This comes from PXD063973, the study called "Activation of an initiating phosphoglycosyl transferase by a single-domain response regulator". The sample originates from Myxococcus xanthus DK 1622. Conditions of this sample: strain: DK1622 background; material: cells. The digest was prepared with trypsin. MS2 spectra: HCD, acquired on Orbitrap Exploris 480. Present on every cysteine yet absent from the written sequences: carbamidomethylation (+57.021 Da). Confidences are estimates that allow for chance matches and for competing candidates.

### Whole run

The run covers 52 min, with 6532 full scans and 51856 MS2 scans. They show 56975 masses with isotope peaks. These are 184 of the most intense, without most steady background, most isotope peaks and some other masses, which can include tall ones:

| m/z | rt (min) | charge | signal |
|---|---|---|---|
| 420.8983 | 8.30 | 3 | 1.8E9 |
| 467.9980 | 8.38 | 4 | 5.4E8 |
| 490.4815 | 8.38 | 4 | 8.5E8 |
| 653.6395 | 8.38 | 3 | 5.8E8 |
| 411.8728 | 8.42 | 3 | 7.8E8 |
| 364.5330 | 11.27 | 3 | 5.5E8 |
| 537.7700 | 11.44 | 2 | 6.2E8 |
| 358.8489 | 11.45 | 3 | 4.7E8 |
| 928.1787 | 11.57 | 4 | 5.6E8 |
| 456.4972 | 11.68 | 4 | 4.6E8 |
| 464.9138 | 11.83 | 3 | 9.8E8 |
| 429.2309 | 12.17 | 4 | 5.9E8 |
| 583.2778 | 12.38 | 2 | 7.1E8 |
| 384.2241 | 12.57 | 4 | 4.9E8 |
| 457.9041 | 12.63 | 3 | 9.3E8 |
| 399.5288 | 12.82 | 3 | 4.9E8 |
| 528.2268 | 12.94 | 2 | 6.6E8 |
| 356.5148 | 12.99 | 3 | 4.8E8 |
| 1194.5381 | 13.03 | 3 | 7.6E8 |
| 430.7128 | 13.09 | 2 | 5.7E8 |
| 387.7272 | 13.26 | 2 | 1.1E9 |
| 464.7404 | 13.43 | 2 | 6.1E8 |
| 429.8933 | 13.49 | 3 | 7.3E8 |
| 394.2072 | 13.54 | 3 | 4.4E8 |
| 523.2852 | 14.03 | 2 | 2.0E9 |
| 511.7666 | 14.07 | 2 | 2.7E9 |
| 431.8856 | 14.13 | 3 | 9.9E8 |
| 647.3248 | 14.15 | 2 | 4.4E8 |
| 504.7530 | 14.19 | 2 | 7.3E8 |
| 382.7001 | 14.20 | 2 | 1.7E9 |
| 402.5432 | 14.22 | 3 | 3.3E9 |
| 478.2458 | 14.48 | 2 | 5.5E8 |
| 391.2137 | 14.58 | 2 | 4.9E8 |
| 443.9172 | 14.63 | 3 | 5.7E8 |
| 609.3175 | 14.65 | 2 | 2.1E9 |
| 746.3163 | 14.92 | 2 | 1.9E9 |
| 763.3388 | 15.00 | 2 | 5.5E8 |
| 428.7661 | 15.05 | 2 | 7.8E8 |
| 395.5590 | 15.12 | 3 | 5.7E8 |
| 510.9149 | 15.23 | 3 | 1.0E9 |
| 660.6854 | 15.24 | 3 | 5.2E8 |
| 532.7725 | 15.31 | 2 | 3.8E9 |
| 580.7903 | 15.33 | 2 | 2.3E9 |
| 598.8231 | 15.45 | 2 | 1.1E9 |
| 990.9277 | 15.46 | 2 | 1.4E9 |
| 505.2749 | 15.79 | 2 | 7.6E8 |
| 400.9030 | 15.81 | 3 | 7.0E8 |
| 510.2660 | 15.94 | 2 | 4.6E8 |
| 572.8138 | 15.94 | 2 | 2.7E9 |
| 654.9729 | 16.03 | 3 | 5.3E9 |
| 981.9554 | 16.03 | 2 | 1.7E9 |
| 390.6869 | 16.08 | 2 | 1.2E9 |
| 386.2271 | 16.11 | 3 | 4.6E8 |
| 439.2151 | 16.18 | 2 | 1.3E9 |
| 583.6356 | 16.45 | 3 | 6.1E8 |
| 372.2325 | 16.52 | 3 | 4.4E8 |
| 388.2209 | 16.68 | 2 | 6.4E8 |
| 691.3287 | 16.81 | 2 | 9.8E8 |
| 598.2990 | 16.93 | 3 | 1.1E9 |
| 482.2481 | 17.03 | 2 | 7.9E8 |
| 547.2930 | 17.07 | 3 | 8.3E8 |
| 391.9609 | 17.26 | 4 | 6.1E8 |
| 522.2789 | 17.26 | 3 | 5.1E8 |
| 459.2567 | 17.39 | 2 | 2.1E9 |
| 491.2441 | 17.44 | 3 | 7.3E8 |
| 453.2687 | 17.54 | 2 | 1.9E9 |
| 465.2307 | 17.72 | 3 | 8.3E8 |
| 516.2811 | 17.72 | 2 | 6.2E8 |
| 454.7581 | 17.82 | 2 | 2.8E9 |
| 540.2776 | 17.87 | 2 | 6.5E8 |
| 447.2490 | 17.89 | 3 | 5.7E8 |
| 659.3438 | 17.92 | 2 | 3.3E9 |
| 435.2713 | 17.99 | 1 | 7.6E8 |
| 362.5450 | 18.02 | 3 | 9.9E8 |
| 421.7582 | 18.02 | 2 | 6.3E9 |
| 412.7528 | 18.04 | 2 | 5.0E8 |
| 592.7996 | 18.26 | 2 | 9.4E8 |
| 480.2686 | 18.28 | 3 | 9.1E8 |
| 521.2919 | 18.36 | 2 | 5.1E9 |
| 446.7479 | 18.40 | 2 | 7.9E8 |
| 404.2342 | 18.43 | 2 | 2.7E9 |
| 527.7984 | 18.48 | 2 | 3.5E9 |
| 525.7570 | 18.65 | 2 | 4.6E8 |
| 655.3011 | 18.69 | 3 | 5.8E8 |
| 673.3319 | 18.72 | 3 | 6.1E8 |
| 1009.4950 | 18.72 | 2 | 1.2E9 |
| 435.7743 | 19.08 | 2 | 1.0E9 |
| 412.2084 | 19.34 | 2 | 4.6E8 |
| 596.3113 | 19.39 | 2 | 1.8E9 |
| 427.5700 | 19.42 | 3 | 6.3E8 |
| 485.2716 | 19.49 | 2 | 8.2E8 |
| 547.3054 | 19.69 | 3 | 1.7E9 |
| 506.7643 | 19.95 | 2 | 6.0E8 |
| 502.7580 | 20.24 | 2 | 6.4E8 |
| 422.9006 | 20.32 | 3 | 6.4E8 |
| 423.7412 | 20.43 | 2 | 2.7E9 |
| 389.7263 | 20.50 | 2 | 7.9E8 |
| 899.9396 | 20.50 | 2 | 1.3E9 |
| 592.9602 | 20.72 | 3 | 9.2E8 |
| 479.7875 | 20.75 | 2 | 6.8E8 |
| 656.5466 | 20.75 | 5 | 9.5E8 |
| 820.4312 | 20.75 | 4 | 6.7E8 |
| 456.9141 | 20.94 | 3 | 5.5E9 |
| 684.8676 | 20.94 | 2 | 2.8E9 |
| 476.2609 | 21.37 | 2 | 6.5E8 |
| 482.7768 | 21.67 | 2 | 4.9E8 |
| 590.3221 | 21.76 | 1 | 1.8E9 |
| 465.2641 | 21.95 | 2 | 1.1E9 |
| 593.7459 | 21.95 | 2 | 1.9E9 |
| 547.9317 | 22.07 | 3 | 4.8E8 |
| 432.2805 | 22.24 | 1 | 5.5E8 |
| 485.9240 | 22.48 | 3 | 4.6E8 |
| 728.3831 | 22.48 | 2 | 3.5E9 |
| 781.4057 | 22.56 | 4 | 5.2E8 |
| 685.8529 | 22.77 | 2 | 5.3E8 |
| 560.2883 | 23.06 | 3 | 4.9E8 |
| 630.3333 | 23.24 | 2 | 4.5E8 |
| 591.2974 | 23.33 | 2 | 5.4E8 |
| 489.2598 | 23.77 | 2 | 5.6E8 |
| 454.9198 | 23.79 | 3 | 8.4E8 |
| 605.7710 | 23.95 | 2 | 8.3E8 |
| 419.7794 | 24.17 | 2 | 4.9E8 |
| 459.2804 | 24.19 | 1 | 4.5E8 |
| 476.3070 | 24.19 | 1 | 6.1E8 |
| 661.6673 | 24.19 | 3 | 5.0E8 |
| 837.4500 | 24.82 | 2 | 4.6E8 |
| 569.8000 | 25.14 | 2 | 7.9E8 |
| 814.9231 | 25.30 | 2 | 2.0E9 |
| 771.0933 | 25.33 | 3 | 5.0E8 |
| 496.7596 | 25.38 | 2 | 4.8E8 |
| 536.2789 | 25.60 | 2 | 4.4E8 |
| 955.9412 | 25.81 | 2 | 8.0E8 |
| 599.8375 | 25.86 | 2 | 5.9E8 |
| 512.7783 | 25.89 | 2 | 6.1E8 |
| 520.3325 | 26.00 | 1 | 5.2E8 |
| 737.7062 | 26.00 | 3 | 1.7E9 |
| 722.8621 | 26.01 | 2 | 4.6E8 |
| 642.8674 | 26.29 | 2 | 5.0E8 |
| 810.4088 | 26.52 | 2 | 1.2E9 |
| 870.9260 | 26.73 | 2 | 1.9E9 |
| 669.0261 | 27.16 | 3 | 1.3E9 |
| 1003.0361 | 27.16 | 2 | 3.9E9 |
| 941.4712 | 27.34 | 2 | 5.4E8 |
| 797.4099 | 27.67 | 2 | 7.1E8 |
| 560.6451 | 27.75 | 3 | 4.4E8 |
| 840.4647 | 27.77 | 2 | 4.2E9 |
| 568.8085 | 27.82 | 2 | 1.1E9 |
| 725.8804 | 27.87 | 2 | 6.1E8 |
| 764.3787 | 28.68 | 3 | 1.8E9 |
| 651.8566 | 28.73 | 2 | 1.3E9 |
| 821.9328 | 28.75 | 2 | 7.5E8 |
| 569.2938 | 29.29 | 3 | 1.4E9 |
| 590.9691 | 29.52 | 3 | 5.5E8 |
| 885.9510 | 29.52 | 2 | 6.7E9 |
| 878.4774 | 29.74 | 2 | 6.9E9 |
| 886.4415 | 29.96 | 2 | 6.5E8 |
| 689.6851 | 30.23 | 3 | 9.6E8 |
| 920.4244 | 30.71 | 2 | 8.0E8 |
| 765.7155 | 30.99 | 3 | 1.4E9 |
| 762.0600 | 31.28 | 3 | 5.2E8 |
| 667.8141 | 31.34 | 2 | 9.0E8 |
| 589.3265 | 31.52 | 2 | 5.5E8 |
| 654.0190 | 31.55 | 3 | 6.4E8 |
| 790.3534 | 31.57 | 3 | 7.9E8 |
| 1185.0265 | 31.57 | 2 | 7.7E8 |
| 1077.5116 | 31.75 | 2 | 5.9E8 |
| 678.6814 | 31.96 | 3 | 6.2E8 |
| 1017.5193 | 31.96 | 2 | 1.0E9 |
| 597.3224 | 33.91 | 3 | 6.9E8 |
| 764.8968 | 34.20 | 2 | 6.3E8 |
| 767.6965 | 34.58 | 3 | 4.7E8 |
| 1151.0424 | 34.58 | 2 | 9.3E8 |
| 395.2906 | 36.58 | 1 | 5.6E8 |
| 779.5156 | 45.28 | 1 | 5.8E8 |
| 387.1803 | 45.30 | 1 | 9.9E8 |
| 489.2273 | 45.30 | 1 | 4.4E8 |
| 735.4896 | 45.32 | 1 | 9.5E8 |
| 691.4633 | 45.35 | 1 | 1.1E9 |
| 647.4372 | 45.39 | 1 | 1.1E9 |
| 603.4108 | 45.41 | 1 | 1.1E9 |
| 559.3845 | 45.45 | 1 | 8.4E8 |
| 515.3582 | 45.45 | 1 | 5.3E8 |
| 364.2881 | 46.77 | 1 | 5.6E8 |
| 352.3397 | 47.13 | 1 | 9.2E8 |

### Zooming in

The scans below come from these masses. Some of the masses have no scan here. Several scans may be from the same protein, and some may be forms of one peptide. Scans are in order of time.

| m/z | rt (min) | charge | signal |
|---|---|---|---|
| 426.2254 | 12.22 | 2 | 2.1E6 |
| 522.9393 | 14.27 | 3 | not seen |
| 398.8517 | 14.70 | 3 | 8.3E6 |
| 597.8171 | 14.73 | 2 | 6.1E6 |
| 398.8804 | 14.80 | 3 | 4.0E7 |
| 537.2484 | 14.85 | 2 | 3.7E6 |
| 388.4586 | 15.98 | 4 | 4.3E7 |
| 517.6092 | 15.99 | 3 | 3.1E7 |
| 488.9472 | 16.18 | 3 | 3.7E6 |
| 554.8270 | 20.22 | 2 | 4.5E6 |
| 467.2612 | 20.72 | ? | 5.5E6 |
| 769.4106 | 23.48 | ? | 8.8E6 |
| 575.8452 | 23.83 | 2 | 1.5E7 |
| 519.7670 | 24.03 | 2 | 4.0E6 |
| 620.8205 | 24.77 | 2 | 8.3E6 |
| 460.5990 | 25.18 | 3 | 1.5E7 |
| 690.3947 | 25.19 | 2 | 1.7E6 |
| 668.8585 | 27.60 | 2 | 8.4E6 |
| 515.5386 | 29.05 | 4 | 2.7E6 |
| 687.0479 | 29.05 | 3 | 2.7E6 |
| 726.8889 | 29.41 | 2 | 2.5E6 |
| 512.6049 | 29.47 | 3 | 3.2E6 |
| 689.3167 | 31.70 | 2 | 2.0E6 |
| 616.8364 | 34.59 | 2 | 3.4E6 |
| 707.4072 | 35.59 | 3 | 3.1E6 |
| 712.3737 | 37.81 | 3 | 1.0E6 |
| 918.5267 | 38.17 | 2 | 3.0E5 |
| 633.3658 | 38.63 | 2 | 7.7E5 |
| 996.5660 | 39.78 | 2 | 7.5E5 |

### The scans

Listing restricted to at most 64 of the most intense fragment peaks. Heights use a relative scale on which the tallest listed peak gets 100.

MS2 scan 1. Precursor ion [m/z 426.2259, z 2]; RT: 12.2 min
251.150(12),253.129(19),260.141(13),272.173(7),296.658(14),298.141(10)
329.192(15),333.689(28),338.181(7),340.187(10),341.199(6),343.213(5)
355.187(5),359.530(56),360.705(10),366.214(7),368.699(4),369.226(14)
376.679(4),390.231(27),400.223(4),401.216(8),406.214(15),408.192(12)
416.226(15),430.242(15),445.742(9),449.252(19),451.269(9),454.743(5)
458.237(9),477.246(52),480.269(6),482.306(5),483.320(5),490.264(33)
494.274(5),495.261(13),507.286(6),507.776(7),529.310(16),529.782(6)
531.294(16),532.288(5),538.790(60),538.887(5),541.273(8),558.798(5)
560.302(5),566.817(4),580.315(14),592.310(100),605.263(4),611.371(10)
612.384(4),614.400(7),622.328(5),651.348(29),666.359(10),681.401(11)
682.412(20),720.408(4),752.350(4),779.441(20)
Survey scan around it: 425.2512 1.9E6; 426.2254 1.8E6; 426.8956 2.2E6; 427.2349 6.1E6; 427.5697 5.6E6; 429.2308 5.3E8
Proposed peptide: MKPEIHP (very high, 98%)
Fragment assignments:
m/z 592.310: y5
m/z 477.246: y4-H2O
m/z 253.129: y2
m/z 296.658: y5²⁺
m/z 260.141: b2
m/z 495.261: y4
m/z 360.705: y6²⁺
m/z 340.187: internal PEI
m/z 366.214: y3
m/z 720.408: y6
m/z 368.699: b6²⁺

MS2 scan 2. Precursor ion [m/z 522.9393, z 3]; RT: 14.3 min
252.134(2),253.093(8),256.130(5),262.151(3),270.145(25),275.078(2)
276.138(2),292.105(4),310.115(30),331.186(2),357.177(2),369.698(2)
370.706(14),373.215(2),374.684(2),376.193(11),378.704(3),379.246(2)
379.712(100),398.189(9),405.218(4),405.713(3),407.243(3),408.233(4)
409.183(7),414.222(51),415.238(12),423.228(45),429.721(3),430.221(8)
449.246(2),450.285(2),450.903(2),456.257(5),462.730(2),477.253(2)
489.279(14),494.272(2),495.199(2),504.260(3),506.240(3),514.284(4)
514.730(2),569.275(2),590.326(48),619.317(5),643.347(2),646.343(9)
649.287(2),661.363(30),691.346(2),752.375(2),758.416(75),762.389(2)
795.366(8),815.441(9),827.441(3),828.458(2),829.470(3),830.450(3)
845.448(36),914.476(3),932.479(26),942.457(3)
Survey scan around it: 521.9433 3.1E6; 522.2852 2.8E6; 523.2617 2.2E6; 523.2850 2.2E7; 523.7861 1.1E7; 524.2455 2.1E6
Proposed peptide: M(+15.99)KPEIHPVYPPSR (high, 90%)
Fragment assignments:
m/z 815.441: y7
m/z 646.343: y11²⁺
m/z 456.257: y4
m/z 619.317: y5
m/z 262.151: y2
m/z 752.375: b6
m/z 276.138: b2
Likely co-fragmented peptide: LSSPATLNSR (2+, m/z 523.28): y3 376.193, y4 489.279, y5 590.326, y6 661.363, y7 758.416, y8 845.448, y9 932.479

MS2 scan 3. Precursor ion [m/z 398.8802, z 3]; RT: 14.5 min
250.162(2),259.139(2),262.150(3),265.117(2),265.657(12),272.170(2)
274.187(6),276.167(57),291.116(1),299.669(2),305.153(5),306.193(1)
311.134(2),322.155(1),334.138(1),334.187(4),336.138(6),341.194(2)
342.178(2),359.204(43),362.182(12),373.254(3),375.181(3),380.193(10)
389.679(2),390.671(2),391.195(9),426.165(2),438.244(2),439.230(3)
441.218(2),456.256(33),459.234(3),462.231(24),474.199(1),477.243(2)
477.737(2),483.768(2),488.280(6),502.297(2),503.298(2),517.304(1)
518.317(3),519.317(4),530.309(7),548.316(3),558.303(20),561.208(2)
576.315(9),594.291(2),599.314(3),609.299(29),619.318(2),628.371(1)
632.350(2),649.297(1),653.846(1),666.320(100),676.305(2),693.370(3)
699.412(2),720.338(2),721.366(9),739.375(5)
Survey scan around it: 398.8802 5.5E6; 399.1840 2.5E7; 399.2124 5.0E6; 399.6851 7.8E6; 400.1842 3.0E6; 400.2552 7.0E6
Relative to scan 2, this peptide measures about 372.18 Da lighter. Shared peaks include that scan's y2, y4 and y5. Shifted by that mass: scan 2's b6 to 380.193 (b3 here).
Proposed peptide: EIHPVYPPSR (very high, 99%)
Fragment assignments:
m/z 359.204: y3
m/z 456.256: y4
m/z 558.303: b5-H2O
m/z 362.182: b3-H2O
m/z 380.193: b3
m/z 576.315: b5
m/z 721.366: b6-H2O
m/z 739.375: b6
m/z 334.187: internal HPV
m/z 459.234: b4-H2O
m/z 262.150: y2
m/z 439.230: y4-NH3
m/z 548.316: a5
m/z 342.178: y3-NH3
m/z 438.244: y4-H2O
m/z 477.243: b4
m/z 341.194: y3-H2O
m/z 619.318: y5

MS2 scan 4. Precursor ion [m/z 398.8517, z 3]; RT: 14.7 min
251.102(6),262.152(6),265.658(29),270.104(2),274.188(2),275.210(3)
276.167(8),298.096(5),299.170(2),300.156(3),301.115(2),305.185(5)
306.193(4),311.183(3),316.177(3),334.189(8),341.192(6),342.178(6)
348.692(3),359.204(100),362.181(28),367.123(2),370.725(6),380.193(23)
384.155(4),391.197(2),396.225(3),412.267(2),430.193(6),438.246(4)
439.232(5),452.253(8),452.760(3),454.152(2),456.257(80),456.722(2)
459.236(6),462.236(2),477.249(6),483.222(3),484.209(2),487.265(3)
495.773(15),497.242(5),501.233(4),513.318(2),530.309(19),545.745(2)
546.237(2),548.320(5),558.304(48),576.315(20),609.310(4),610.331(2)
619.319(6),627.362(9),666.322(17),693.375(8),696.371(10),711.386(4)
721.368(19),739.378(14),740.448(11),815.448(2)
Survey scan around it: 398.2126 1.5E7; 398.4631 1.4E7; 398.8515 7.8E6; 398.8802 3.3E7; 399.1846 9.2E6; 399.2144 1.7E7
Proposed peptide: SNCHPFFTGK (very low, 35%)
Fragment assignments:
m/z 696.371: y6
m/z 452.253: y4
m/z 497.242: y8²⁺
m/z 305.185: y3
m/z 348.692: y6²⁺
m/z 545.745: y9-NH3²⁺

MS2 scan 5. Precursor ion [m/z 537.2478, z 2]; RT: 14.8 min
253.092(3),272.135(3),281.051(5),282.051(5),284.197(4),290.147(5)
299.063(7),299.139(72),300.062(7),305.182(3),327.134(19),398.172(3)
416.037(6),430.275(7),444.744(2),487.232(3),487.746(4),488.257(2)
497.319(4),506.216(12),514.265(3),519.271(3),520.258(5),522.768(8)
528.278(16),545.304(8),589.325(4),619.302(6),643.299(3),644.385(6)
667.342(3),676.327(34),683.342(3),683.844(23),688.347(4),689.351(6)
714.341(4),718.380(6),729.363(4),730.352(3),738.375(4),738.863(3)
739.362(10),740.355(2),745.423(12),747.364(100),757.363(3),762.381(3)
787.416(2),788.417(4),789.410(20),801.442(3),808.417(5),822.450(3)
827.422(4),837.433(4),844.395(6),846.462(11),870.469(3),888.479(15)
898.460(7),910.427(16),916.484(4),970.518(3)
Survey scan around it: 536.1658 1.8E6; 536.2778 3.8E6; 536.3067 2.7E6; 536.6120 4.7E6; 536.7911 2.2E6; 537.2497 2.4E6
Proposed peptide: YYAGLSEDR (very high, 99%)
Fragment assignments:
m/z 747.364: y7
m/z 299.139: a2
m/z 676.327: y6
m/z 327.134: b2
m/z 910.427: y8
m/z 506.216: y4
m/z 619.302: y5
m/z 290.147: y2
m/z 398.172: b3
m/z 272.135: y2-H2O
Likely co-fragmented peptide: RDIEEALAR (2+, m/z 536.79): y4 430.275, b4 514.265, b6 714.341, y7 801.442, b7 827.422, b8 898.460

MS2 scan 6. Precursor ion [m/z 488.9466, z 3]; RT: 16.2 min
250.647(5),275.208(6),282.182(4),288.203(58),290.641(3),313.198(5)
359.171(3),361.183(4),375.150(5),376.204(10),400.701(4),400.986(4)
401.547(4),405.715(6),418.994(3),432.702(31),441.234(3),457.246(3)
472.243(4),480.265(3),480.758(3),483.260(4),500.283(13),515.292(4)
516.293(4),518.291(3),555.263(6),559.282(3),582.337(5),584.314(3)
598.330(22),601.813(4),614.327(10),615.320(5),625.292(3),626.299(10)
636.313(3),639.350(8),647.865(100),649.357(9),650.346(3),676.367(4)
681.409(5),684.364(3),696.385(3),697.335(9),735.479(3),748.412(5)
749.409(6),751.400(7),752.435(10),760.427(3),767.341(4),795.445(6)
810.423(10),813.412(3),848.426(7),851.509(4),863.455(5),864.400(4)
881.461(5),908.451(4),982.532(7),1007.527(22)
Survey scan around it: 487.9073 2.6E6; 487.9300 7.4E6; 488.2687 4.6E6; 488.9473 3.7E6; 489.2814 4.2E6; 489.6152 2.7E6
Proposed peptide: AVVGRPTAVNPDLR (very high, 99%)
Fragment assignments:
m/z 647.865: y12²⁺
m/z 288.203: y2
m/z 598.330: y11²⁺
m/z 500.283: y4
m/z 614.327: y5
m/z 752.435: b8
m/z 639.350: y12-NH3²⁺
m/z 982.532: y9
m/z 313.198: internal VGR
m/z 681.409: b7
m/z 250.647: y4²⁺
m/z 483.260: y4-NH3
m/z 851.509: b9

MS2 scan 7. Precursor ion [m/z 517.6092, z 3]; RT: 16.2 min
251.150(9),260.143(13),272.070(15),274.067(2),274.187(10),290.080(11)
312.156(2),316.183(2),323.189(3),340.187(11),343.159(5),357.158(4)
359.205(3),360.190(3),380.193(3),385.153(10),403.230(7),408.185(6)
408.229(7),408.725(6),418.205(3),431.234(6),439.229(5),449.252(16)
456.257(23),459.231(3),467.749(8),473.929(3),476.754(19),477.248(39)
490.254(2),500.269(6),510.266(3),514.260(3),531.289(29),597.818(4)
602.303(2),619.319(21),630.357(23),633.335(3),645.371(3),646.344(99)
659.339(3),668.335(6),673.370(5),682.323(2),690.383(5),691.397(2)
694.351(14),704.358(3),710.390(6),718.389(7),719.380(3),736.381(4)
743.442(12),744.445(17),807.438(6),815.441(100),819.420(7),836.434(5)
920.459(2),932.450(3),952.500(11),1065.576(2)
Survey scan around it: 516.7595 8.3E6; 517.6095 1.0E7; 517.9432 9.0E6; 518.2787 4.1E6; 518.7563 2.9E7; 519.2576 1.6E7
Against scan 2, this peptide measures about 15.99 Da lighter. Recurring here: that scan's y4, y5, y7 and y11²⁺. Shifted by that mass: that scan's b2 to 260.143, b6 to 736.381.
Proposed peptide: MKPEIHPVYPPSR (very high, 99%)
Fragment assignments:
m/z 815.441: y7
m/z 646.344: y11²⁺
m/z 477.248: internal PEIH
m/z 456.257: y4
m/z 619.319: y5
m/z 476.754: y8²⁺
m/z 260.143: b2
m/z 340.187: internal PEI
m/z 952.500: y8
m/z 251.150: internal IH
m/z 467.749: y8-H2O²⁺
m/z 718.389: y6
m/z 408.229: y7²⁺
m/z 710.390: y12²⁺
m/z 431.234: y11³⁺
m/z 439.229: y4-NH3
m/z 673.370: internal PEIHPV
m/z 736.381: b6
m/z 597.818: y10²⁺
m/z 359.205: y3
m/z 473.929: y12³⁺
m/z 380.193: internal EIH
m/z 360.190: internal PVY
m/z 1065.576: y9
Likely co-fragmented peptide: ECIVQEVR (2+, m/z 516.76): y2 274.187, b2 290.080, y3 403.230, y4 531.289, y5 630.357, y6 743.442

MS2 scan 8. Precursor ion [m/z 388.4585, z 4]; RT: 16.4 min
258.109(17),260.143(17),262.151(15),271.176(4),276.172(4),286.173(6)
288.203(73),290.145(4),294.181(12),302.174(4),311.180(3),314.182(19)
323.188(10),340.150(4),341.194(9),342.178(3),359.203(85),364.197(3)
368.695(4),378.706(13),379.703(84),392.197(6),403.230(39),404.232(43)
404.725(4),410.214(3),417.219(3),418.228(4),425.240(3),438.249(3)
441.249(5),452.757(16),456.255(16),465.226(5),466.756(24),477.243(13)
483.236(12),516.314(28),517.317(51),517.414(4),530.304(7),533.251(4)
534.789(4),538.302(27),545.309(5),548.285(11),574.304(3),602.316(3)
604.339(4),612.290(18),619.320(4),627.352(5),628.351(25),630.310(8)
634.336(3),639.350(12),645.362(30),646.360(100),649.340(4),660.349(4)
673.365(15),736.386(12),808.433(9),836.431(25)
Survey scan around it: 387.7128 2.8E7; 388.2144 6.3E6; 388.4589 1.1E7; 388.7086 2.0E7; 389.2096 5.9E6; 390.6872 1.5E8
Same neutral mass as scan 7, at another charge and at about the same time. The peaks in common include that scan's b2, b6, y3, y4 and y5.
Proposed peptide: MKPEIHPVYPPSR (very high, 99%)
Fragment assignments:
m/z 359.203: y3
m/z 466.756: b8²⁺
m/z 260.143: b2
m/z 456.255: y4
m/z 262.151: y2
m/z 673.365: internal PEIHPV
m/z 477.243: internal PEIH
m/z 736.386: b6
m/z 548.285: b9²⁺
m/z 341.194: y3-H2O
m/z 368.695: b6²⁺
m/z 619.320: y5
m/z 417.219: b7²⁺
m/z 342.178: y3-NH3
m/z 438.249: y4-H2O

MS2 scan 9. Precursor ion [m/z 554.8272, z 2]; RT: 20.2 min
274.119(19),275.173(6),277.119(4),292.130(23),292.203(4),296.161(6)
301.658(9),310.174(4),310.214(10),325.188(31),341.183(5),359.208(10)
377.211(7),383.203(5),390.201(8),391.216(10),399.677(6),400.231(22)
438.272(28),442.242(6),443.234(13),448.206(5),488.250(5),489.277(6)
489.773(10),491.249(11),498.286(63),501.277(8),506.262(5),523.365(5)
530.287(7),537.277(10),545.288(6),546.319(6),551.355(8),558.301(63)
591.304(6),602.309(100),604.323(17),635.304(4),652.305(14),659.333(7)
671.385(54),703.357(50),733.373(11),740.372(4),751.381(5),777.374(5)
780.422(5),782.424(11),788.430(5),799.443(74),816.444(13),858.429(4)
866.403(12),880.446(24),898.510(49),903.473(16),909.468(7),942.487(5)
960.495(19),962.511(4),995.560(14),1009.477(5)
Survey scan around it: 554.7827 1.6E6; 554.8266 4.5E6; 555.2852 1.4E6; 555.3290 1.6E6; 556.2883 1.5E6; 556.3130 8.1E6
Proposed peptide: LPVQLGTPQR (very high, 99%)
Fragment assignments:
m/z 799.443: y7
m/z 558.301: y5
m/z 498.286: y9²⁺
m/z 671.385: y6
m/z 898.510: y8
m/z 325.188: internal PVQ
m/z 438.272: b4
m/z 400.231: y3
m/z 995.560: y9
m/z 782.424: y7-NH3
m/z 310.214: b3
m/z 489.773: y9-NH3²⁺
m/z 391.216: y7-H2O²⁺
m/z 501.277: y4
m/z 551.355: b5
m/z 489.277: y9-H2O²⁺
m/z 546.319: p-NH3²⁺
m/z 383.203: y3-NH3
m/z 523.365: a5
m/z 292.203: b3-H2O

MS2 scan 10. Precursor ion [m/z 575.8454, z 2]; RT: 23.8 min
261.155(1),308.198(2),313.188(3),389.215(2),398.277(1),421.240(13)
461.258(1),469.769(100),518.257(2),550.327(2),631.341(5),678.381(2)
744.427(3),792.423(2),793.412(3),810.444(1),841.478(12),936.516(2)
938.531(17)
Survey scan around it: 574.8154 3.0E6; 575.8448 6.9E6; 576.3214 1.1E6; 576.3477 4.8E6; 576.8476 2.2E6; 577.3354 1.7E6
Proposed peptide: VIPPIIEGANK (very high, 99%)
Fragment assignments:
m/z 469.769: y9²⁺
m/z 938.531: y9
m/z 421.240: y8²⁺
m/z 841.478: y8
m/z 631.341: y6
m/z 744.427: y7
m/z 518.257: y5
m/z 389.215: y4
m/z 550.327: internal PPIIE
m/z 308.198: internal IPP
m/z 461.258: y9-NH3²⁺
m/z 261.155: y2

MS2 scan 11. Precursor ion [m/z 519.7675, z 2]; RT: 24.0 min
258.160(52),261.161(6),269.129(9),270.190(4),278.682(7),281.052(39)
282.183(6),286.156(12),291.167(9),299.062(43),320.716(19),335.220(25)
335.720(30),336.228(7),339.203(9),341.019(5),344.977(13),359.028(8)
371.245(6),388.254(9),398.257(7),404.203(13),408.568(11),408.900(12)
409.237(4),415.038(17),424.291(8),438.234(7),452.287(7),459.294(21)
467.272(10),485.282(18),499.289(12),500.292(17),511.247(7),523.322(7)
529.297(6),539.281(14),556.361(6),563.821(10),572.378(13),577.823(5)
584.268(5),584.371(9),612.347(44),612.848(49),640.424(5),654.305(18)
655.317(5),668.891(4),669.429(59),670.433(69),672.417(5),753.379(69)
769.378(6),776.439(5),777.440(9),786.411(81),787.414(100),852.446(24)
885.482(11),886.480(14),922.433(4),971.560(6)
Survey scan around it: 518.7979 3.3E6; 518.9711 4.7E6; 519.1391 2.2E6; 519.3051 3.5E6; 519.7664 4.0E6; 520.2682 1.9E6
Proposed peptide: WVVDTFGSK (very high, 99%)
Fragment assignments:
m/z 753.379: y7
m/z 258.160: a2
m/z 852.446: y8
m/z 654.305: y6
m/z 539.281: y5
m/z 286.156: b2
m/z 291.167: y3
m/z 438.234: y4
m/z 511.247: p-NH3²⁺

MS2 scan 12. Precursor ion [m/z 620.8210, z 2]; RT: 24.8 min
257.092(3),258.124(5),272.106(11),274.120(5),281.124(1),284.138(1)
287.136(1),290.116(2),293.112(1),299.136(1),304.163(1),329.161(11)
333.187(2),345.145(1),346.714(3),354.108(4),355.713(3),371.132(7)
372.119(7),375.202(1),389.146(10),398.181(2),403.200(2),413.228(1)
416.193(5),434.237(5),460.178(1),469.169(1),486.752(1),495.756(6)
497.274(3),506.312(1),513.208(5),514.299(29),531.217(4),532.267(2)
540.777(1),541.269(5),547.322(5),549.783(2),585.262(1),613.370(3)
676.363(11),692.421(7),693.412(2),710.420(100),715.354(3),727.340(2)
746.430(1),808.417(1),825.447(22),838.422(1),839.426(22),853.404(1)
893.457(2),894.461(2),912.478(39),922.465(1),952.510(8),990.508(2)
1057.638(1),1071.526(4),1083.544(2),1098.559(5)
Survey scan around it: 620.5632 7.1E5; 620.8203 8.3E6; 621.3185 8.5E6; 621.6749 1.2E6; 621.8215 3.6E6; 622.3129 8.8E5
Proposed peptide: AAWSDPVPLER (very high, 99%)
Fragment assignments:
m/z 710.420: y6
m/z 912.478: y8
m/z 514.299: y4
m/z 825.447: y7
m/z 329.161: b3
m/z 389.146: internal WSD
m/z 258.124: internal AW
m/z 541.269: y9-NH3²⁺
m/z 1098.559: y9
m/z 274.120: internal WS
m/z 513.208: b5-H2O
m/z 416.193: b4
m/z 531.217: b5
m/z 355.713: y6²⁺
m/z 613.370: y5
m/z 497.274: y4-NH3
m/z 894.461: y8-H2O
m/z 549.783: y9²⁺
m/z 727.340: b7
m/z 398.181: b4-H2O
m/z 808.417: y7-NH3
m/z 304.163: y2
m/z 413.228: y7²⁺
m/z 287.136: y2-NH3
m/z 540.777: y9-H2O²⁺

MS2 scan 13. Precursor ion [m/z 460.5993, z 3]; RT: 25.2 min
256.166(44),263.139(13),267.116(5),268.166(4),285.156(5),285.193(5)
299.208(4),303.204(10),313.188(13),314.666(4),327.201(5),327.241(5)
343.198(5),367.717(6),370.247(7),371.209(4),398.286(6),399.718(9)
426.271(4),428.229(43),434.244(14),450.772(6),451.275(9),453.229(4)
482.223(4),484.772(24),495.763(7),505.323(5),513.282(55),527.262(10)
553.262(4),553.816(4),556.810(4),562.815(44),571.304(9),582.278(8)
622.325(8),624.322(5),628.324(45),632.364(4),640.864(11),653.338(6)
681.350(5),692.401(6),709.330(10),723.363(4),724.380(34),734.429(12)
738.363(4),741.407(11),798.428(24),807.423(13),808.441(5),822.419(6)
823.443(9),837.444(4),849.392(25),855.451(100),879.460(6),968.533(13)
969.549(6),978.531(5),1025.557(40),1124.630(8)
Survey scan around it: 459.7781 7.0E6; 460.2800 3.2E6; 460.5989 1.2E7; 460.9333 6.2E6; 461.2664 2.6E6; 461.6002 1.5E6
Proposed peptide: VGVVGLGGLGHMGVK (very high, 99%)
Fragment assignments:
m/z 855.451: y9
m/z 513.282: y11²⁺
m/z 628.324: y6
m/z 562.815: y12²⁺
m/z 256.166: b3
m/z 428.229: y9²⁺
m/z 1025.557: y11
m/z 724.380: y7-NH3
m/z 798.428: y8
m/z 484.772: y10²⁺
m/z 434.244: y4
m/z 968.533: y10
m/z 313.188: internal GVVG
m/z 741.407: y7
m/z 640.864: y14²⁺
m/z 303.204: y3
m/z 571.304: y5
m/z 399.718: y8²⁺
m/z 1124.630: y12
m/z 285.193: y3-H2O
m/z 285.156: internal GLGG
m/z 327.201: internal VGLG
m/z 314.666: y6²⁺
m/z 371.209: y7²⁺

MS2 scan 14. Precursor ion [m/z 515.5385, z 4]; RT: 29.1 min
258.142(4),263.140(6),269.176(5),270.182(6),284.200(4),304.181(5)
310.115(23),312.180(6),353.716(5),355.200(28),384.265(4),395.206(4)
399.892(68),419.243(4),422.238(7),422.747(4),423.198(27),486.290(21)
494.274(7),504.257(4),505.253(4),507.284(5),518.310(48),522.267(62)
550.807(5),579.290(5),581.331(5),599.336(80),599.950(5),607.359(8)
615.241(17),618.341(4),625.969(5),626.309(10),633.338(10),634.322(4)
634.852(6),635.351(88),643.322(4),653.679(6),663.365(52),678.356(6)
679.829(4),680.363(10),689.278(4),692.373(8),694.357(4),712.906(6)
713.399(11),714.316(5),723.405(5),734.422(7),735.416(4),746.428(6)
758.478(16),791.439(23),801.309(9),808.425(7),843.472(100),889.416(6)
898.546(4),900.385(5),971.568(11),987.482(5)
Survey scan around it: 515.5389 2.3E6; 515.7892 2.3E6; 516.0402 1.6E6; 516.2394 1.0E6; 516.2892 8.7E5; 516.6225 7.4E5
Proposed peptide: DGHLVLVGAPEKPLDVRPF (very high, 99%)
Fragment assignments:
m/z 843.472: y7
m/z 635.351: b6
m/z 599.336: y10²⁺
m/z 399.892: y10³⁺
m/z 522.267: b5
m/z 663.365: y12²⁺
m/z 518.310: y4
m/z 355.200: internal PEK
m/z 423.198: b4
m/z 791.439: b8
m/z 310.115: b3
m/z 486.290: y8²⁺
m/z 971.568: y8
m/z 680.363: internal PEKPLD
m/z 633.338: y5
m/z 607.359: a6
m/z 494.274: a5
m/z 422.238: y7²⁺
m/z 734.422: b7
m/z 263.140: y2
m/z 634.852: y11²⁺
m/z 712.906: y13²⁺
m/z 270.182: internal LVG
m/z 746.428: y6
m/z 550.807: y9²⁺
m/z 395.206: a4
m/z 419.243: y3
m/z 504.257: b5-H2O

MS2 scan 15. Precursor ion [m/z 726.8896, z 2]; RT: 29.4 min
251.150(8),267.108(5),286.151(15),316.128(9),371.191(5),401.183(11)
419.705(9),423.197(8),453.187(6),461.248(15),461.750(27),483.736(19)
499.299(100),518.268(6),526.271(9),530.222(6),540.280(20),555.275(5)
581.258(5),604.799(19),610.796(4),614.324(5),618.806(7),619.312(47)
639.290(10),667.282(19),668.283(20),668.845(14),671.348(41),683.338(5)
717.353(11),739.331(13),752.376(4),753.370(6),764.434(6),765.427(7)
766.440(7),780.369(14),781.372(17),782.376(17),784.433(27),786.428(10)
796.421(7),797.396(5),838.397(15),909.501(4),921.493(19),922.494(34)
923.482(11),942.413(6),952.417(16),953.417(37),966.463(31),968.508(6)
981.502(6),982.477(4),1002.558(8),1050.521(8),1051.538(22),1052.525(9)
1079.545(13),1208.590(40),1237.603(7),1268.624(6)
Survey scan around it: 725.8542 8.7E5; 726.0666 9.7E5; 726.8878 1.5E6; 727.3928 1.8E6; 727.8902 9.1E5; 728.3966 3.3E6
Proposed peptide: REPGPSDVQIEIL (very high, 99%)
Fragment assignments:
m/z 1208.590: b11
m/z 966.463: b9
m/z 540.280: b10²⁺
m/z 604.799: b11²⁺
m/z 483.736: b9²⁺
m/z 286.151: b2
m/z 838.397: b8
m/z 739.331: b7
m/z 1079.545: b10
m/z 419.705: b8²⁺
m/z 423.197: b4-NH3
m/z 371.191: internal QIE

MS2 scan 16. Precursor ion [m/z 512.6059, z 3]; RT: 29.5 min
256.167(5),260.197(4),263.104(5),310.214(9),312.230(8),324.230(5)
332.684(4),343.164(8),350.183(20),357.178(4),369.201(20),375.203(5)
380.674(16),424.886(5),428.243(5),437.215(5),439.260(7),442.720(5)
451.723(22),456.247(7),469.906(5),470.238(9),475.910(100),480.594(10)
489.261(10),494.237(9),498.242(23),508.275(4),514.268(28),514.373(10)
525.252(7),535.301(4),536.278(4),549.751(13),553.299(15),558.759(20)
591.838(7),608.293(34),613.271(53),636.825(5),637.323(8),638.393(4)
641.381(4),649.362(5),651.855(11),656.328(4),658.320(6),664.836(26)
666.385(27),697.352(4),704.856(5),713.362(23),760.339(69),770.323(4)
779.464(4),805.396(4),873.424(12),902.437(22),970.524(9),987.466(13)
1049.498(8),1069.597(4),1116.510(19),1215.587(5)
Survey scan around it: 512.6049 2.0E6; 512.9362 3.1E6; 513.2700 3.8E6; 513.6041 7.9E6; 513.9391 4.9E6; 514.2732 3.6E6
Proposed peptide: no confident match
A peptide near this m/z would explain some peaks: LPLVENIFDEHGR (3+, m/z 513.60): b3 324.230, y3 369.201, y4 498.242, y5 613.271, b6 666.385, y6 760.339, b7 779.464, y7 873.424, y8 987.466, y9 1116.510

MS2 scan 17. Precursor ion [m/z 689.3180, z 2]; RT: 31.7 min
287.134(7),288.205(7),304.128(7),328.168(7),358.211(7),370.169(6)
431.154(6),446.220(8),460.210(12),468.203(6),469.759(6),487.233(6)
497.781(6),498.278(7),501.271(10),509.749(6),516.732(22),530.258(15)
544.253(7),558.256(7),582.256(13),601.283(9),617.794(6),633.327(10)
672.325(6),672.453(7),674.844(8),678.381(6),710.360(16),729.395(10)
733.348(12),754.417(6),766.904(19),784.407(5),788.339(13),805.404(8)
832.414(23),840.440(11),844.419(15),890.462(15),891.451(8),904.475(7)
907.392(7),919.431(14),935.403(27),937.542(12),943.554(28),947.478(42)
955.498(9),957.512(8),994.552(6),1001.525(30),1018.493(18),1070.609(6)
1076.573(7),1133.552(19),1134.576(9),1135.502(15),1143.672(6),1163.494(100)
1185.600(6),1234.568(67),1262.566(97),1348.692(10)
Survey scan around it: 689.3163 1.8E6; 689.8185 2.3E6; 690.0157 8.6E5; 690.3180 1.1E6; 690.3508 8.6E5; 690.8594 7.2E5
Proposed peptide: DEWGGSRFPMVP (very high, 99%)
Fragment assignments:
m/z 1163.494: b10
m/z 1262.566: b11
m/z 1234.568: a11
m/z 947.478: y9
m/z 935.403: b8
m/z 516.732: b9²⁺
m/z 1133.552: y10
m/z 890.462: y8
m/z 1135.502: a10
m/z 788.339: b7
m/z 582.256: b10²⁺
m/z 328.168: y3-H2O
m/z 468.203: b8²⁺
m/z 431.154: b3

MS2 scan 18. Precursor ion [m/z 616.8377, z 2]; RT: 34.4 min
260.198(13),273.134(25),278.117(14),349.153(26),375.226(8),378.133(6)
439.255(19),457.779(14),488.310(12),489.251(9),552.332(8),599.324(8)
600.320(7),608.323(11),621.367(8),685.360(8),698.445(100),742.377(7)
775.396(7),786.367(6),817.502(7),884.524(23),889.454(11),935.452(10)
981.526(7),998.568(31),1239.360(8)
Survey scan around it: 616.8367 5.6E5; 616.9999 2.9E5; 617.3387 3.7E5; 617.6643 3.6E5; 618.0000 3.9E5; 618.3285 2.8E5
Proposed peptide: AYNWPILDLK (very high, 99%)
Fragment assignments:
m/z 698.445: y6
m/z 998.568: y8
m/z 349.153: b3
m/z 884.524: y7
m/z 439.255: internal PILD
m/z 260.198: y2
m/z 488.310: y4
m/z 608.323: p-NH3²⁺
m/z 375.226: y3

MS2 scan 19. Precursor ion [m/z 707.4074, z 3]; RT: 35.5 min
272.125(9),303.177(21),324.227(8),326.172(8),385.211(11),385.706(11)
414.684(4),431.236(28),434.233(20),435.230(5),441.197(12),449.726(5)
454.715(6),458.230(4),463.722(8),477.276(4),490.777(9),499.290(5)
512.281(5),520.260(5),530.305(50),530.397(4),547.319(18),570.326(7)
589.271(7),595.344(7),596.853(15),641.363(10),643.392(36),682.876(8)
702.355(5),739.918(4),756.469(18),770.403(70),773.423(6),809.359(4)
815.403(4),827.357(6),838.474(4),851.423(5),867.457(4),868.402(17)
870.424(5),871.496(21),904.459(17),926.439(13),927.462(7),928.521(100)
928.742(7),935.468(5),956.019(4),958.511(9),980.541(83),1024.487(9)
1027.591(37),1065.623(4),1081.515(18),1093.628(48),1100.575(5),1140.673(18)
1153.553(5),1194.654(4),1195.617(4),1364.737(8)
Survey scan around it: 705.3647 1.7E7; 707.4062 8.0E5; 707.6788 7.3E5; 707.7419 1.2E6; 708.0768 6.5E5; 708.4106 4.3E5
Proposed peptide: KGAELAAEPILVGDLLVQGAR (very high, 99%)
Fragment assignments:
m/z 928.521: y9
m/z 980.541: b10
m/z 770.403: b8
m/z 530.305: y5
m/z 1093.628: b11
m/z 1027.591: y10
m/z 643.392: y6
m/z 431.236: y4
m/z 303.177: y3
m/z 871.496: y8
m/z 434.233: b9²⁺
m/z 1140.673: y11
m/z 756.469: y7
m/z 547.319: b11²⁺
m/z 596.853: b12²⁺
m/z 385.211: internal AELA
m/z 385.706: b8²⁺
m/z 641.363: b7
m/z 272.125: internal AAE
m/z 490.777: b10²⁺
m/z 682.876: b14²⁺
m/z 1364.737: b14
m/z 324.227: internal PIL
m/z 570.326: b6
m/z 595.344: internal PILVGD
m/z 499.290: b5
m/z 867.457: b9

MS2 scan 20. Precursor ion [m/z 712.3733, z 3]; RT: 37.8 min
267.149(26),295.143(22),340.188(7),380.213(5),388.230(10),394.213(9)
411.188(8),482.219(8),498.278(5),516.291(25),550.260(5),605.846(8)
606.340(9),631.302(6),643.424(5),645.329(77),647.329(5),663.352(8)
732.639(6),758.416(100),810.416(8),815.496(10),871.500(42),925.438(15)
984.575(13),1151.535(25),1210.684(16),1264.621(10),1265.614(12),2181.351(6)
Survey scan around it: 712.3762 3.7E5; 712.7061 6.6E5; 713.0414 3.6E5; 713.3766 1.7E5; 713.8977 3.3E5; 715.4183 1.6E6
Proposed peptide: unknown

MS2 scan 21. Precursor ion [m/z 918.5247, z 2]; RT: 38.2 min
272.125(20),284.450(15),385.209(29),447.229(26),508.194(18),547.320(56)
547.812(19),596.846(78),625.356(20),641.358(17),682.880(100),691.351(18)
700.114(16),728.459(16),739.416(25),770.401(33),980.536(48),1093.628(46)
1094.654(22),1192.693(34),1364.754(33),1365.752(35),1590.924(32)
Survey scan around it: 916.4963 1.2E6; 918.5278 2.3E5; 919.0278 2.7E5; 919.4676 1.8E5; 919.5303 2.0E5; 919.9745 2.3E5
Relative to scan 19, the neutral mass is about 284.17 Da lighter. The peaks in common include scan 19's b7, b8, b10, b11, b11²⁺, b12²⁺, b14 and b14²⁺.
Proposed peptide: KGAELAAEPILVGDLLVQ (very high, 99%)
Fragment assignments:
m/z 682.880: b14²⁺
m/z 596.846: b12²⁺
m/z 547.320: b11²⁺
m/z 980.536: b10
m/z 1093.628: b11
m/z 1365.752: b14 13C
m/z 1192.693: b12
m/z 770.401: b8
m/z 1364.754: b14
m/z 1590.924: b16
m/z 385.209: internal AELA
m/z 739.416: b15²⁺
m/z 272.125: internal AAE
m/z 625.356: b13²⁺
m/z 641.358: b7

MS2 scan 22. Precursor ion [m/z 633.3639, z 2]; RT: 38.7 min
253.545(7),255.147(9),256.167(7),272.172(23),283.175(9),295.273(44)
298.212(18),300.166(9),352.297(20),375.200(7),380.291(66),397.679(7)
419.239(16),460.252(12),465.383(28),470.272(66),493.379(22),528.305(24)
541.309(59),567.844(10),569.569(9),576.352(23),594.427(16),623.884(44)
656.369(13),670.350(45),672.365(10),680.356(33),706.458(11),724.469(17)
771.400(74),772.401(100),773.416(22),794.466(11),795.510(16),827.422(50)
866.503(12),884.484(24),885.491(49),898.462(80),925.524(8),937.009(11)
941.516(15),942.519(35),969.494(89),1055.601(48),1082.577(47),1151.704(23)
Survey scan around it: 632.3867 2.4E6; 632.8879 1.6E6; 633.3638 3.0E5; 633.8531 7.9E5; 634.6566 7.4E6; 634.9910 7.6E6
Proposed peptide: unidentified

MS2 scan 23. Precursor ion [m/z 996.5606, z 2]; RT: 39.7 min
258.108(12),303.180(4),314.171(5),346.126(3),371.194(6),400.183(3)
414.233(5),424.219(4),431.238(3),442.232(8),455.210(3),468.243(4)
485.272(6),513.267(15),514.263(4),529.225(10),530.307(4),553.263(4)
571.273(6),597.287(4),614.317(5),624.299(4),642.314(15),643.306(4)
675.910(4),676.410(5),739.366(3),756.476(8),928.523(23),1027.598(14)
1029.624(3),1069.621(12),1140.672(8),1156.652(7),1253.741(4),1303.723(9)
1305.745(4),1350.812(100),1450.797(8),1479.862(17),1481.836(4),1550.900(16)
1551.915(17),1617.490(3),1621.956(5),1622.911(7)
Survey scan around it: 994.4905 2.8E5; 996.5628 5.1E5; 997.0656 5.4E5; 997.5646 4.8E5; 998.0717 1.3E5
Compared with scan 19, the neutral mass is about 128.09 Da lighter. Shared peaks include scan 19's y3, y4, y5, y7, y9, y10 and y11. Moved by the same mass: that scan's b5 to 371.194 (b4 here), b6 to 442.232 (b5 here), b7 to 513.267 (b6 here), b8 to 642.314 (b7 here), b9 to 739.366 (b8 here).
Proposed peptide: GAELAAEPILVGDLLVQGAR (very high, 99%)
Fragment assignments:
m/z 1350.812: y13
m/z 928.523: y9
m/z 1479.862: y14
m/z 1551.915: y15 13C
m/z 1550.900: y15
m/z 642.314: b7
m/z 513.267: b6
m/z 1027.598: y10
m/z 258.108: b3
m/z 756.476: y7
m/z 442.232: b5
m/z 1140.672: y11
m/z 485.272: a6
m/z 371.194: b4
m/z 1621.956: y16
m/z 614.317: a7
m/z 314.171: internal AEL
m/z 676.410: y13²⁺ 13C
m/z 624.299: b7-H2O
m/z 675.910: y13²⁺
m/z 303.180: y3
m/z 530.307: y5
m/z 424.219: b5-H2O
m/z 431.238: y4
m/z 739.366: b8
Likely co-fragmented peptide: SEEPVFFSPALGAWVVTR (2+, m/z 996.51): b3 346.126, y10 1069.621, y11 1156.652, y12 1303.723, y13 1450.797

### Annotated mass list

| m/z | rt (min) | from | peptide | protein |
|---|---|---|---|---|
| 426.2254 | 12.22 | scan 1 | MKPEIHP | rpmE |
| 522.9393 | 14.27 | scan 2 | M(+15.99)KPEIHPVYPPSR | rpmE |
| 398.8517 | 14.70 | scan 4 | SNCHPFFTGK (only a guess) | rpmE, if the peptide is right |
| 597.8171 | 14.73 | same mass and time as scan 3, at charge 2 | EIHPVYPPSR | rpmE |
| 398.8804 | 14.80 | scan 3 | EIHPVYPPSR | rpmE |
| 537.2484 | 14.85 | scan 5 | YYAGLSEDR | HAD-superfamily subfamily IB hydrolase, TIGR01490 (Q1DC41) |
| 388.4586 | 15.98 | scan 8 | MKPEIHPVYPPSR | rpmE |
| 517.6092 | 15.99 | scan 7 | MKPEIHPVYPPSR | rpmE |
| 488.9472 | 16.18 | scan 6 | AVVGRPTAVNPDLR | HAD-superfamily subfamily IB hydrolase, TIGR01490 (Q1DC41) |
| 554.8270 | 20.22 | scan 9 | LPVQLGTPQR | diacylglycerol O-acyltransferase (Q1DD86) |
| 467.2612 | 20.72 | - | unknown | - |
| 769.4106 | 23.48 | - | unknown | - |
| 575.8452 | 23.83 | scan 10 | VIPPIIEGANK | HAD-superfamily subfamily IB hydrolase, TIGR01490 (Q1DC41) |
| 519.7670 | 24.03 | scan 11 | WVVDTFGSK | diacylglycerol O-acyltransferase (Q1DD86) |
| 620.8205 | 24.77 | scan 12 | AAWSDPVPLER | diacylglycerol O-acyltransferase (Q1DD86) |
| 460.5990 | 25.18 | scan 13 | VGVVGLGGLGHMGVK | Oxidoreductase, zinc-binding dehydrogenase family (Q1CVY7) |
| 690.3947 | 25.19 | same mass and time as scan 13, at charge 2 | VGVVGLGGLGHMGVK | Oxidoreductase, zinc-binding dehydrogenase family (Q1CVY7) |
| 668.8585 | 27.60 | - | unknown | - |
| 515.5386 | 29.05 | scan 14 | DGHLVLVGAPEKPLDVRPF | Oxidoreductase, zinc-binding dehydrogenase family (Q1CVY7) |
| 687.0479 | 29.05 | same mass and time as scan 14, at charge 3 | DGHLVLVGAPEKPLDVRPF | Oxidoreductase, zinc-binding dehydrogenase family (Q1CVY7) |
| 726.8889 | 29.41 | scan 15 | REPGPSDVQIEIL | Oxidoreductase, zinc-binding dehydrogenase family (Q1CVY7) |
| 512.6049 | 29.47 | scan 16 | unknown | - |
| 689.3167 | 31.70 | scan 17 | DEWGGSRFPMVP | Oxidoreductase, zinc-binding dehydrogenase family (Q1CVY7) |
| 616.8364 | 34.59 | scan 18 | AYNWPILDLK | HAD-superfamily subfamily IB hydrolase, TIGR01490 (Q1DC41) |
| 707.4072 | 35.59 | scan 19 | KGAELAAEPILVGDLLVQGAR | diacylglycerol O-acyltransferase (Q1DD86) |
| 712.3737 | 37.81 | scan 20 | unknown | - |
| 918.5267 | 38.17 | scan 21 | KGAELAAEPILVGDLLVQ | diacylglycerol O-acyltransferase (Q1DD86) |
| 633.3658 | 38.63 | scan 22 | unknown | - |
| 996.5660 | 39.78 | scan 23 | GAELAAEPILVGDLLVQGAR | diacylglycerol O-acyltransferase (Q1DD86) |

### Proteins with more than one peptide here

- Scans 1, 2, 3, 7 and 8: 3 peptides of Large ribosomal subunit protein bL31 (rpmE, Q1D230). These scans cover residues 1-13 of its 73 residues. Scan 4 may belong here too.
- Scans 5, 6, 10 and 18: 4 peptides of HAD-superfamily subfamily IB hydrolase, TIGR01490 (MXAN_1530, Q1DC41). These scans cover residues 68-76, 150-160, 192-205 and 212-221 of its 221 residues.
- Scans 9, 11, 12, 19, 21 and 23: 6 peptides of diacylglycerol O-acyltransferase (MXAN_1127, Q1DD86). These scans cover residues 194-214, 243-253, 321-330 and 368-376 of its 457 residues.
- Scans 13, 14, 15 and 17: 4 peptides of Oxidoreductase, zinc-binding dehydrogenase family (MXAN_7323, Q1CVY7). These scans cover residues 24-36, 50-61, 179-193 and 262-280 of its 349 residues.